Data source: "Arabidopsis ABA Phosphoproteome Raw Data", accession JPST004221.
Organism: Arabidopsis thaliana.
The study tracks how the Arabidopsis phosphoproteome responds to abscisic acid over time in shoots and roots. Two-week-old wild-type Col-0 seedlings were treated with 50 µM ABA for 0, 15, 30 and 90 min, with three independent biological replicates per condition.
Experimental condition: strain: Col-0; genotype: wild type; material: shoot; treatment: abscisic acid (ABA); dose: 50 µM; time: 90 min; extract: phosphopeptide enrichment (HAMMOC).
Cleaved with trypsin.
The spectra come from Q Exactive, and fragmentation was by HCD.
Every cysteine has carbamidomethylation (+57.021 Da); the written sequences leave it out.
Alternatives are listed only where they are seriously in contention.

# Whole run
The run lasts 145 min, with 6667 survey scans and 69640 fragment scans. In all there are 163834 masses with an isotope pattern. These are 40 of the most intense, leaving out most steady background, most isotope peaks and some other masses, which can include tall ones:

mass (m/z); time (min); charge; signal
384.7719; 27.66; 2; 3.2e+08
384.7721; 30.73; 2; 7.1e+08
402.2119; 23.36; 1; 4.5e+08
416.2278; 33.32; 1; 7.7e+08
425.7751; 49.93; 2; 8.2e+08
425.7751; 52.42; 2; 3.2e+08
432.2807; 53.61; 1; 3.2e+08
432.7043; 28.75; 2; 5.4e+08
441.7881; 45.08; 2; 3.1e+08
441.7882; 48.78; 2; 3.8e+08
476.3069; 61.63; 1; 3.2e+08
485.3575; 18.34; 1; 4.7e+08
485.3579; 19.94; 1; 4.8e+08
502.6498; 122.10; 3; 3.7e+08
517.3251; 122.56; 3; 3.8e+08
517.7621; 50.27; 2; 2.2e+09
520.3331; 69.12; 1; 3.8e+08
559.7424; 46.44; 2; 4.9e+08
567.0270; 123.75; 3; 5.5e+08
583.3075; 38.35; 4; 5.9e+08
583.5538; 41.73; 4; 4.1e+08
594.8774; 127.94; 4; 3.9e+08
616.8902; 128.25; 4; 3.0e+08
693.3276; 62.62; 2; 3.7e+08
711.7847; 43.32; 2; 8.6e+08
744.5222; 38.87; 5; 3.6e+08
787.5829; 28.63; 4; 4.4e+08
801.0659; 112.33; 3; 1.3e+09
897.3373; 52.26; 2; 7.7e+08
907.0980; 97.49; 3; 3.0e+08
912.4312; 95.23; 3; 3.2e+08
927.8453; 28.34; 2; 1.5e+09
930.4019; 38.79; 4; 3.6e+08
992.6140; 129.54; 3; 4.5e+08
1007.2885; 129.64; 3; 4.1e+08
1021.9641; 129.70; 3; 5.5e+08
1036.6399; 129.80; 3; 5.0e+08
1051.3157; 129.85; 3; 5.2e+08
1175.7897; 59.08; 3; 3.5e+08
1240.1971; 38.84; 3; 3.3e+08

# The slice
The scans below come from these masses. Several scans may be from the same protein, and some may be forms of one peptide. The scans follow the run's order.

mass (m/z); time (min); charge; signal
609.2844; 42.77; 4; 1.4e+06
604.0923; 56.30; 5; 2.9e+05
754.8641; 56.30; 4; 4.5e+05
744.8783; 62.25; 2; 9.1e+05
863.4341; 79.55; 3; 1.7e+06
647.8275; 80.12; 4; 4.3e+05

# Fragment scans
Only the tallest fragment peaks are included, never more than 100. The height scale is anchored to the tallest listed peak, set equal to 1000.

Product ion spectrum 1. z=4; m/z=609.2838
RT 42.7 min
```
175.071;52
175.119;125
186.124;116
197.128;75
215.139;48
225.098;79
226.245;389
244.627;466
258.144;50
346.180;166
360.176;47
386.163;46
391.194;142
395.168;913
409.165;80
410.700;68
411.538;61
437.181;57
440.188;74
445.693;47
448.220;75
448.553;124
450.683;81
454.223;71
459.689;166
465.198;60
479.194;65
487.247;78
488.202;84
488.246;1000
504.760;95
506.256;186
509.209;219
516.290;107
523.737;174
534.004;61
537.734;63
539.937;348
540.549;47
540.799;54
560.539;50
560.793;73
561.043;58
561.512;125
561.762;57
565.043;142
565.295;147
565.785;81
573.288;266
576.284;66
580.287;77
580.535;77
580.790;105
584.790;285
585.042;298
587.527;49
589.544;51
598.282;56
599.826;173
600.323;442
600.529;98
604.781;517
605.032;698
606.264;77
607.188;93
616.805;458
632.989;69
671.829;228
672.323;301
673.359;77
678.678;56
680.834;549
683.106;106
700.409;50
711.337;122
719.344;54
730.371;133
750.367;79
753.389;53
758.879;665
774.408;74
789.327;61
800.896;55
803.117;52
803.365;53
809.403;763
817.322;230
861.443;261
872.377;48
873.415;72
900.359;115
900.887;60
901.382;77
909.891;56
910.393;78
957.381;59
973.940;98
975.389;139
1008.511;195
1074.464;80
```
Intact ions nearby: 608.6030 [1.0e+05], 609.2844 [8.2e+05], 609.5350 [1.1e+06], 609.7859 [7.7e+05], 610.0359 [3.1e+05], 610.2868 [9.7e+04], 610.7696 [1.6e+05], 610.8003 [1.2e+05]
Suggested sequence: SSQHS[+79.9663]PLTGVQSHFSTGKPSER 0.98
Fragment annotation: 488.246 (y4), 809.403 (y15^2+), 605.032 (parent-NH3^4+), 758.879 (y14^2+), 680.834 (y12^2+), 604.781 (parent-H2O^4+), 244.627 (y4^2+), 616.805 (y11^2+), 539.937 (y15^3+), 672.323 (y12-NH3^2+), 585.042 (parent-H3PO4^4+ isotope), 584.790 (parent-H3PO4^4+), 573.288 (y10^2+), 861.443 (y8), 817.322 (b7), 671.829 (y12-H2O^2+), 509.209 (b5-H3PO4), 1008.511 (y9), 506.256 (y14^3+), 459.689 (b8^2+), 391.194 (y3), 975.389 (b9), 730.371 (y13^2+), 175.119 (y1), 711.337 (y19^3+), 186.124 (int(GK)), 900.359 (b8-H2O), 973.940 (b18^2+), 504.760 (y9^2+), 607.188 (b5), 488.202 (b9^2+), 450.683 (b8-H2O^2+), 1074.464 (b10), 409.165 (b7^2+), 225.098 (int(SH)), 750.367 (y14-NH3^2+), 487.247 (y13^3+), 910.393 (b17^2+ isotope), 606.264 (b6-H3PO4), 901.382 (b17-NH3^2+), 673.359 (y6), 197.128 (int(LT-H2O)), 440.188 (b4), 774.408 (y7), 454.223 (y12^3+), 410.700 (b8-H3PO4^2+), 479.194 (b9-H2O^2+), 537.734 (b10^2+), 411.538 (y11^3+), 789.327 (a7), 900.887 (b17-H2O^2+), 957.381 (b9-H2O), 909.891 (b17^2+), 800.896 (y15-NH3^2+), 719.344 (b7-H3PO4), 175.071 (b2), 258.144 (int(TGV)), 587.527 (y21^4+), 872.377 (b16-H2O^2+), 215.139 (int(LT)), 360.176 (b7-H3PO4^2+)

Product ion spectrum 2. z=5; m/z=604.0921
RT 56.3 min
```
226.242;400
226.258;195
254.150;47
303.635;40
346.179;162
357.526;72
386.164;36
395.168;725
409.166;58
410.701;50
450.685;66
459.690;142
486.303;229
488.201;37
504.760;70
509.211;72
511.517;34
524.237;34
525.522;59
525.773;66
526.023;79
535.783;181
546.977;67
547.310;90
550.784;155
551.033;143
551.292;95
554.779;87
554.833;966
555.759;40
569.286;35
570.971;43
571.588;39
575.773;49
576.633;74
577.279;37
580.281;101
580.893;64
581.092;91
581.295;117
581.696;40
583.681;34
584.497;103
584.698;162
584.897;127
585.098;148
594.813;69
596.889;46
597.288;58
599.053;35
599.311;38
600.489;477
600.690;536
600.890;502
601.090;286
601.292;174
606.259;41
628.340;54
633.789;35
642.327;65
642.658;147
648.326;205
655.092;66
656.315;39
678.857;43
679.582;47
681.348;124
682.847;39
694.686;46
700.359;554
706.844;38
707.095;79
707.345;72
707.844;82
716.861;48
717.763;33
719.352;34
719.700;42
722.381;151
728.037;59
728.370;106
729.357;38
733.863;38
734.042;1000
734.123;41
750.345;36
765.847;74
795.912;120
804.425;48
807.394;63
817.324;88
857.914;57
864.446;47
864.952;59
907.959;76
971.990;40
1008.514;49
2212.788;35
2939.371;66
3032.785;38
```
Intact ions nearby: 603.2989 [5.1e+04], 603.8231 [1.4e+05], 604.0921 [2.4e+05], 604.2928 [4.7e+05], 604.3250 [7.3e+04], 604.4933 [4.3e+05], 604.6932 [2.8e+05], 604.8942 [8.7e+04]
Compared with scan 1, this peptide measures about 582.32 Da heavier. Shared peaks include that scan's b7, b7^2+, b8^2+ and b9^2+. Moved by the same mass, divided by the ion's charge: scan 1's y4^2+ to 535.783 (y9^2+ here), y9^2+ to 795.912 (y14^2+ here), y10^2+ to 864.446 (y15^2+ here), y11^2+ to 907.959 (y16^2+ here), y12^2+ to 971.990 (y17^2+ here).
Suggested sequence: SSQHS[+79.9663]PLTGVQSHFSTGKPSERDPLTR 0.70; else SS[+79.9663]QHSPLTGVQSHFSTGKPSERDPLTR 0.15; else S[+79.9663]SQHSPLTGVQSHFSTGKPSERDPLTR 0.10
Fragment annotation (best match): 734.042 (y20^3+), 700.359 (y19^3+), 600.690 (parent-NH3^5+), 600.890 (parent-NH3^5+ isotope), 600.489 (parent-H2O^5+), 601.090 (parent-NH3^5+ 2nd isotope), 486.303 (y4), 648.326 (y17^3+), 535.783 (y9^2+), 601.292 (parent-NH3^5+ 3rd isotope), 584.698 (parent-H3PO4^5+ isotope), 722.381 (y13^2+), 585.098 (parent-H3PO4^5+ 3rd isotope), 459.690 (b8^2+), 584.897 (parent-H3PO4^5+ 2nd isotope), 681.348 (y18^3+), 795.912 (y14^2+), 584.497 (parent-H3PO4^5+), 817.324 (b7), 907.959 (y16^2+), 576.633 (y15^3+), 509.211 (b5-H3PO4), 357.526 (y9^3+), 450.685 (b8-H2O^2+), 864.952 (y15^2+ isotope), 409.166 (b7^2+), 628.340 (y11^2+), 410.701 (b8-H3PO4^2+), 864.446 (y15^2+), 606.259 (b6-H3PO4), 971.990 (y17^2+), 303.635 (b6-H3PO4^2+), 488.201 (b9^2+), 719.352 (b7-H3PO4)

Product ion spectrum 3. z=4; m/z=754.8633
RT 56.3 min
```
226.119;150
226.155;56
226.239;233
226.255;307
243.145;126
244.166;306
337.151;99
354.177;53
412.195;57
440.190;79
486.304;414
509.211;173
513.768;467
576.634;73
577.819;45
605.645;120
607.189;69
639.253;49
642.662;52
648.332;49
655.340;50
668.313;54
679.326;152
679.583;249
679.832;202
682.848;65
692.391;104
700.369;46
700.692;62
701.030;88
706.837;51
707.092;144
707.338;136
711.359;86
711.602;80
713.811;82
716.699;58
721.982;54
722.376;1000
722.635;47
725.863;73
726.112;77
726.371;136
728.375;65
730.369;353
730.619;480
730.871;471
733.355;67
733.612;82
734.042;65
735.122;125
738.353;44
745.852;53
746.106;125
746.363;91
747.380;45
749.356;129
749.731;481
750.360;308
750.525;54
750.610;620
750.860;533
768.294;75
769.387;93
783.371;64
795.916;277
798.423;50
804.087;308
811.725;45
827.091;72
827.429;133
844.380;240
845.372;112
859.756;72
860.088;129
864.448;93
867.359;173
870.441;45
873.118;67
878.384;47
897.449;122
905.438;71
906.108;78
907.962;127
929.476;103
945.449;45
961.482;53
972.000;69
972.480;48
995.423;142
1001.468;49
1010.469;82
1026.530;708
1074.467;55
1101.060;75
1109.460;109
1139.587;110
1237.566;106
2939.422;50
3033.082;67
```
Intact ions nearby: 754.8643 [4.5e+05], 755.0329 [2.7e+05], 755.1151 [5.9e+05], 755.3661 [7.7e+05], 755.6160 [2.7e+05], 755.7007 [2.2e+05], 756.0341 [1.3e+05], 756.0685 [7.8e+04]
Relative to scan 1, this peptide measures about 582.32 Da heavier. Recurring here: scan 1's b4, b5 and b10. Shifted by that mass, divided by the ion's charge: that scan's y9^2+ to 795.916 (y14^2+ here), y10^2+ to 864.448 (y15^2+ here), y11^2+ to 907.962 (y16^2+ here), y11^3+ to 605.645 (y16^3+ here), y12^2+ to 972.000 (y17^2+ here).
Suggested sequence: SSQHS[+79.9663]PLTGVQSHFSTGKPSERDPLTR 0.85
Fragment annotation: 722.376 (y13^2+), 750.610 (parent-NH3^4+), 750.860 (parent-NH3^4+ isotope), 730.619 (parent-H3PO4^4+ isotope), 730.871 (parent-H3PO4^4+ 2nd isotope), 486.304 (y4), 730.369 (parent-H3PO4^4+), 750.360 (parent-H2O^4+), 804.087 (y22^3+), 795.916 (y14^2+), 844.380 (b23^3+), 509.211 (b5-H3PO4), 860.088 (y23^3+ isotope), 907.962 (y16^2+), 605.645 (y16^3+), 864.448 (y15^2+), 713.811 (b13^2+), 440.190 (b4), 576.634 (y15^3+), 859.756 (y23^3+), 905.438 (y24^3+), 607.189 (b5), 972.000 (y17^2+), 734.042 (y20^3+), 412.195 (a4), 1074.467 (b10), 648.332 (y17^3+), 738.353 (b14-H3PO4^2+)

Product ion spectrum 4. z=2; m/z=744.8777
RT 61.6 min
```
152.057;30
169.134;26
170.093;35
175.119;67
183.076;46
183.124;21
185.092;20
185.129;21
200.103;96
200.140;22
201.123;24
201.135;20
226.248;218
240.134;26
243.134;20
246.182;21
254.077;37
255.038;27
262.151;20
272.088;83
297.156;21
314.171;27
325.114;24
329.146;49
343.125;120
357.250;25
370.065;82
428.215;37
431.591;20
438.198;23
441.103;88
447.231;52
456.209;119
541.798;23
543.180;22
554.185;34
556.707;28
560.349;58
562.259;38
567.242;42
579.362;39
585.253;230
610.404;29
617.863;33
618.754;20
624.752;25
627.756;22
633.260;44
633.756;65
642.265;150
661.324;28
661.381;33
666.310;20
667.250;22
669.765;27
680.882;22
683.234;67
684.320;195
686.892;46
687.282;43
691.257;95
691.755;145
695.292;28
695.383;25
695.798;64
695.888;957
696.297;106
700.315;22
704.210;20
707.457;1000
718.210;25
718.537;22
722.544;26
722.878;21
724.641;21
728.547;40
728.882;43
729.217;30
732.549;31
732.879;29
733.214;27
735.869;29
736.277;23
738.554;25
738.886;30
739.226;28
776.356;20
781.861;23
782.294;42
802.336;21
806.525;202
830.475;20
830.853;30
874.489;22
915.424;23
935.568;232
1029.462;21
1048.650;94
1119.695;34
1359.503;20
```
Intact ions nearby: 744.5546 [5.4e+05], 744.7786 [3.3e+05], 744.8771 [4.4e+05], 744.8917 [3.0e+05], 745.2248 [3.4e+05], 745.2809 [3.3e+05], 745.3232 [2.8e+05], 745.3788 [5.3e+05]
Suggested sequence: S[+79.9663]SDALEVPPRPIK 0.95
Fragment annotation: 707.457 (y6), 695.888 (parent-H3PO4^2+), 935.568 (y8), 585.253 (b6-H3PO4), 806.525 (y7), 684.320 (b7-H3PO4), 343.125 (b4-H3PO4), 456.209 (b5-H3PO4), 1048.650 (y9), 441.103 (b4), 272.088 (b3-H3PO4), 370.065 (b3), 683.234 (b6), 560.349 (y10^2+), 782.294 (b7), 554.185 (b5), 1119.695 (y10), 617.863 (y11^2+), 661.381 (y12^2+), 610.404 (y5), 735.869 (parent-H2O^2+), 314.171 (int(ALE)), 255.038 (b2), 357.250 (y3), 185.129 (int(AL)), 243.134 (int(LE))

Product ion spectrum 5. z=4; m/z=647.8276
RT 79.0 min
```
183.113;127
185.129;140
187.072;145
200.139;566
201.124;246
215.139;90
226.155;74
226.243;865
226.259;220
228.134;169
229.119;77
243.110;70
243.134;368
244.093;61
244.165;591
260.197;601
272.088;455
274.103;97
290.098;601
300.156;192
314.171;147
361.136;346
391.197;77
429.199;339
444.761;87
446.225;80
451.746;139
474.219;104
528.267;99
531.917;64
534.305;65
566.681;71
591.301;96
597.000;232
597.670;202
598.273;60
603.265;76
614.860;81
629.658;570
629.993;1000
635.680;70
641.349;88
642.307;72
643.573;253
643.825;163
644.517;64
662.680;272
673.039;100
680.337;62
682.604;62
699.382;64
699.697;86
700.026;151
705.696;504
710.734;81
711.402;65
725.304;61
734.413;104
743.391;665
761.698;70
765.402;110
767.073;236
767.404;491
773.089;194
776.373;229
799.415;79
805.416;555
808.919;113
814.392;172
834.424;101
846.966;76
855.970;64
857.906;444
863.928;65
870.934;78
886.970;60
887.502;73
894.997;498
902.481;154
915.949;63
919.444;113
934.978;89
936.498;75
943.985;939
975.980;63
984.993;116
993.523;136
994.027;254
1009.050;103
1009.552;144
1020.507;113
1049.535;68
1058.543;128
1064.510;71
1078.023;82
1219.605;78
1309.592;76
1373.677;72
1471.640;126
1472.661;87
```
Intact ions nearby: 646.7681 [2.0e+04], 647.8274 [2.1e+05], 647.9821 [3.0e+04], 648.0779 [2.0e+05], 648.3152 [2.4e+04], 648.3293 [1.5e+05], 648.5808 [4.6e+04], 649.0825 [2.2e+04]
Suggested sequence: SSDALEVPPRPIKES[+79.9663]PTLSEDIK 0.99
Fragment annotation: 629.993 (y16^3+ isotope), 943.985 (y16^2+), 743.391 (y19^3+), 260.197 (y2), 290.098 (b3), 629.658 (y16^3+), 705.696 (y18^3+), 894.997 (y16-H3PO4^2+), 767.404 (y20^3+ isotope), 272.088 (b3-H2O), 243.134 (int(LE)), 361.136 (b4), 429.199 (int(DALE)), 662.680 (y17^3+), 994.027 (b19-H3PO4^2+), 643.573 (parent-NH3^4+), 201.124 (int(LS)), 767.073 (y20^3+), 300.156 (int(DAL)), 643.825 (parent-NH3^4+ isotope), 902.481 (y8), 314.171 (int(ALE)), 187.072 (int(DA)), 1009.552 (y18-H3PO4^2+ isotope), 185.129 (int(AL)), 451.746 (y8^2+), 993.523 (y17^2+), 1058.543 (b20-H3PO4^2+), 183.113 (int(LS-H2O)), 474.219 (b5), 1009.050 (y18-H3PO4^2+), 834.424 (y22^3+), 528.267 (int(PTLSE)), 274.103 (int(SDA)), 591.301 (y5), 215.139 (int(TL)), 934.978 (y16-H2O^2+), 446.225 (a5), 229.119 (int(EV)), 1309.592 (y11-NH3), 603.265 (b6), 1049.535 (y18-NH3^2+)

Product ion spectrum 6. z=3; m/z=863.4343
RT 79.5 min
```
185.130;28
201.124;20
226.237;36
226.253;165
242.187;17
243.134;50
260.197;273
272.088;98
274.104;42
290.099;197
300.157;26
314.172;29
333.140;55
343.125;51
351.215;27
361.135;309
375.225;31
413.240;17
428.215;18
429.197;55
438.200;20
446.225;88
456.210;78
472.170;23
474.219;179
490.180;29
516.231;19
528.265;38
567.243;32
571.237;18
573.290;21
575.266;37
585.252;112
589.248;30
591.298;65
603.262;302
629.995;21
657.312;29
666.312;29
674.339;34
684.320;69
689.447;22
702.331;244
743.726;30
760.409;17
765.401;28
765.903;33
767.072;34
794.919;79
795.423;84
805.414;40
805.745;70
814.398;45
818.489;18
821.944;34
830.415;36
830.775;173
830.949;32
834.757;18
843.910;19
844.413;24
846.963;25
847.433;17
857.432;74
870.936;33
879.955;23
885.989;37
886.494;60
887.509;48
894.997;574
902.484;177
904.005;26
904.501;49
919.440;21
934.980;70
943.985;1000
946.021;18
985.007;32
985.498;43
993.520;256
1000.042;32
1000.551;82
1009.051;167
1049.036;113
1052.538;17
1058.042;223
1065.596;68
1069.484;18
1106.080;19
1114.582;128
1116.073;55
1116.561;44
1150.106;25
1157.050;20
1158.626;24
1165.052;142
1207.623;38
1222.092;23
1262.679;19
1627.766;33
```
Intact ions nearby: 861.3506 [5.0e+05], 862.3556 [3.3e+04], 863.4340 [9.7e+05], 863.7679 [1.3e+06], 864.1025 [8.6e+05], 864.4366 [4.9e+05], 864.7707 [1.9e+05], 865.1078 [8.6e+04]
The same neutral mass as scan 5, in a different charge state and at about the same time. Recurring here: that scan's b5, b6, y2, y5, y8, y16^2+, y17^2+ and y20^3+.
Suggested sequence: SSDALEVPPRPIKES[+79.9663]PTLSEDIK 0.99
Fragment annotation: 943.985 (y16^2+), 894.997 (y16-H3PO4^2+), 361.135 (b4), 603.262 (b6), 260.197 (y2), 993.520 (y17^2+), 702.331 (b7), 1058.042 (y18^2+), 290.099 (b3), 474.219 (b5), 902.484 (y8), 830.775 (parent-H3PO4^3+), 1009.051 (y18-H3PO4^2+), 1165.052 (b21^2+), 1114.582 (y19^2+), 1049.036 (y18-H2O^2+), 585.252 (b6-H2O), 272.088 (b3-H2O), 446.225 (a5), 795.423 (b15-H3PO4^2+ isotope), 794.919 (b15-H3PO4^2+), 456.210 (b5-H2O), 857.432 (parent-H2O^3+), 934.980 (y16-H2O^2+), 805.745 (y21^3+ isotope), 684.320 (b7-H2O), 1065.596 (y19-H3PO4^2+), 591.298 (y5), 429.197 (int(DALE)), 333.140 (a4), 1116.073 (b21-H3PO4^2+), 343.125 (b4-H2O), 243.134 (int(LE)), 274.104 (int(SDA)), 805.414 (y21^3+), 1207.623 (y21^2+), 528.265 (int(PTLSE)), 575.266 (a6), 767.072 (y20^3+), 674.339 (a7), 985.007 (y17-NH3^2+), 375.225 (y3), 314.172 (int(ALE)), 185.130 (int(AL)), 351.215 (int(PPR)), 300.157 (int(DAL)), 1150.106 (y20^2+), 1158.626 (y21-H3PO4^2+), 844.413 (b15^2+ isotope), 689.447 (int(PPRPIK)), 573.290 (y5-H2O), 201.124 (int(LS)), 1262.679 (b12), 1106.080 (y19-NH3^2+), 843.910 (b15^2+), 1069.484 (y9), 413.240 (int(ALEV)), 242.187 (y2-H2O), 1052.538 (b10), 760.409 (b14^2+)

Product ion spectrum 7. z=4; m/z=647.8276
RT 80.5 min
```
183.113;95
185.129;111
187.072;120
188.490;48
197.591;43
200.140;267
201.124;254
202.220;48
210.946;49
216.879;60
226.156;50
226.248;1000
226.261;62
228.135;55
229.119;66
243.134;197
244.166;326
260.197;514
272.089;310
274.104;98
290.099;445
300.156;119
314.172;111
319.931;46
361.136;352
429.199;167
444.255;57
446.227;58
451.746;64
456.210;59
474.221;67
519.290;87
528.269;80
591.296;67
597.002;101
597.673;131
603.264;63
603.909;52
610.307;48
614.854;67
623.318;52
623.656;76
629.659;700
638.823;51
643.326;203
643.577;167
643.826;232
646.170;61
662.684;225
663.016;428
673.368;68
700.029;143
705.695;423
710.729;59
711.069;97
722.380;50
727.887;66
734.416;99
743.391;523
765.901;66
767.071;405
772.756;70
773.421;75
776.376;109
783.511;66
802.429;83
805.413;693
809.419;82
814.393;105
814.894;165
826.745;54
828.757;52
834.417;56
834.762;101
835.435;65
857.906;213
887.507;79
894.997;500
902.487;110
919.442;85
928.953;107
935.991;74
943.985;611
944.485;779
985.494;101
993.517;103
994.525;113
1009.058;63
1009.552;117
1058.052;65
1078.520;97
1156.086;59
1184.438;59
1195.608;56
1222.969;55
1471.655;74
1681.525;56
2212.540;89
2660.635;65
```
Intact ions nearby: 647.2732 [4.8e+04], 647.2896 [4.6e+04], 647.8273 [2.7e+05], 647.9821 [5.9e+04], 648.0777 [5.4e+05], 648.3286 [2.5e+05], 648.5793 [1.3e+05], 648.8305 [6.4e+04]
The same precursor as scan 5. Recurring here: scan 5's y16^2+, y16^3+, y17^2+, y17^3+, y18^3+, y19^3+, y20^3+ and y22^3+.
Suggested sequence: SSDALEVPPRPIKES[+79.9663]PTLSEDIK 0.90
Fragment annotation: 944.485 (y16^2+ isotope), 629.659 (y16^3+), 805.413 (y21^3+), 943.985 (y16^2+), 743.391 (y19^3+), 260.197 (y2), 894.997 (y16-H3PO4^2+), 290.099 (b3), 663.016 (y17^3+ isotope), 705.695 (y18^3+), 767.071 (y20^3+), 361.136 (b4), 272.089 (b3-H2O), 201.124 (int(LS)), 643.826 (parent-NH3^4+ isotope), 662.684 (y17^3+), 643.326 (parent-H2O^4+), 243.134 (int(LE)), 429.199 (int(DALE)), 643.577 (parent-NH3^4+), 187.072 (int(DA)), 300.156 (int(DAL)), 1009.552 (y18-H3PO4^2+ isotope), 185.129 (int(AL)), 314.172 (int(ALE)), 902.487 (y8), 993.517 (y17^2+), 274.104 (int(SDA)), 183.113 (int(LS-H2O)), 528.269 (int(PTLSE)), 474.221 (b5), 591.296 (y5), 229.119 (int(EV)), 1058.052 (y18^2+), 451.746 (y8^2+), 603.264 (b6), 1009.058 (y18-H3PO4^2+), 456.210 (b5-H2O), 446.227 (a5), 834.417 (y22^3+)

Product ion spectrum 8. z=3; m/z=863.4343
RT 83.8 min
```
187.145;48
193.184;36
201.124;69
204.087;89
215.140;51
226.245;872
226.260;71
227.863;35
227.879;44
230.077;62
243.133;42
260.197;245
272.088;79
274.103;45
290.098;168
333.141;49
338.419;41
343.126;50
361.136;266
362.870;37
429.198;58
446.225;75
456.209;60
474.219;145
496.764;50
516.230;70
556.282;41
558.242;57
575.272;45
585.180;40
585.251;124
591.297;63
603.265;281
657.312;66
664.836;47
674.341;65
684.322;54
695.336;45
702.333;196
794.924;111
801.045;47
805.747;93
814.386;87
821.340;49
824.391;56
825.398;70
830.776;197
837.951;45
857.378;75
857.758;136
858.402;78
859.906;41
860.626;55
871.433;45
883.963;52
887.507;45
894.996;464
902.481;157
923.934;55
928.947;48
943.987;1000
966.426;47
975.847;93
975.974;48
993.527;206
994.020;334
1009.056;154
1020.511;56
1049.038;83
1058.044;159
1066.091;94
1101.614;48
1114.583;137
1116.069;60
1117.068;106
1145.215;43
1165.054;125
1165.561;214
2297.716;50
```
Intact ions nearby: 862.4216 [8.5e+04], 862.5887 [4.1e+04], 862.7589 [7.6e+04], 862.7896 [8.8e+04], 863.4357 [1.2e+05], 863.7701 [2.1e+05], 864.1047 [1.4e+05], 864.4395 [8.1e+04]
The same precursor as scan 6, but 4 min later. Shared peaks include that scan's b21^2+, y2, y5, y8, y16^2+, y17^2+, y18^2+ and y19^2+.
Suggested sequence: SSDALEVPPRPIKES[+79.9663]PTLSEDIK 0.90
Fragment annotation: 943.987 (y16^2+), 894.996 (y16-H3PO4^2+), 994.020 (b19-H3PO4^2+), 603.265 (b6), 361.136 (b4), 260.197 (y2), 1165.561 (b21^2+ isotope), 993.527 (y17^2+), 830.776 (parent-H3PO4^3+), 702.333 (b7), 290.098 (b3), 1058.044 (y18^2+), 902.481 (y8), 1009.056 (y18-H3PO4^2+), 474.219 (b5), 1114.583 (y19^2+), 857.758 (parent-NH3^3+), 1165.054 (b21^2+), 585.251 (b6-H2O), 794.924 (b15-H3PO4^2+), 1049.038 (y18-H2O^2+), 272.088 (b3-H2O), 446.225 (a5), 201.124 (int(LS)), 674.341 (a7), 591.297 (y5), 456.209 (b5-H2O), 1116.069 (b21-H3PO4^2+), 429.198 (int(DALE)), 684.322 (b7-H2O), 215.140 (int(TL)), 343.126 (b4-H2O), 333.141 (a4), 187.145 (int(TL-CO)), 575.272 (a6), 274.103 (int(SDA)), 243.133 (int(LE))

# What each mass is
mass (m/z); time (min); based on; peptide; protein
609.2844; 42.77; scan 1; SSQHS[+79.9663]PLTGVQSHFSTGKPSER; Uncharacterized protein At5g12430 (Q94CJ9)
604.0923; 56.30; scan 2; SSQHS[+79.9663]PLTGVQSHFSTGKPSERDPLTR (site uncertain); Uncharacterized protein At5g12430 (Q94CJ9)
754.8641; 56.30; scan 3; SSQHS[+79.9663]PLTGVQSHFSTGKPSERDPLTR; Uncharacterized protein At5g12430 (Q94CJ9)
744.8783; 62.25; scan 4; S[+79.9663]SDALEVPPRPIK; non-specific serine/threonine protein kinase (A0A1P8AVN7)
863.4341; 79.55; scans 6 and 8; SSDALEVPPRPIKES[+79.9663]PTLSEDIK; non-specific serine/threonine protein kinase (A0A1P8AVN7)
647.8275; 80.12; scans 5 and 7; SSDALEVPPRPIKES[+79.9663]PTLSEDIK; non-specific serine/threonine protein kinase (A0A1P8AVN7)

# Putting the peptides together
- Scans 1, 2 and 3: 2 peptides of Uncharacterized protein At5g12430 (Q94CJ9). These scans cover residues 555-581 of its 1187 residues.
- Scans 4, 5, 6, 7 and 8: 2 peptides of non-specific serine/threonine protein kinase (At1g66940, A0A1P8AVN7). These scans cover residues 336-358 of its 361 residues.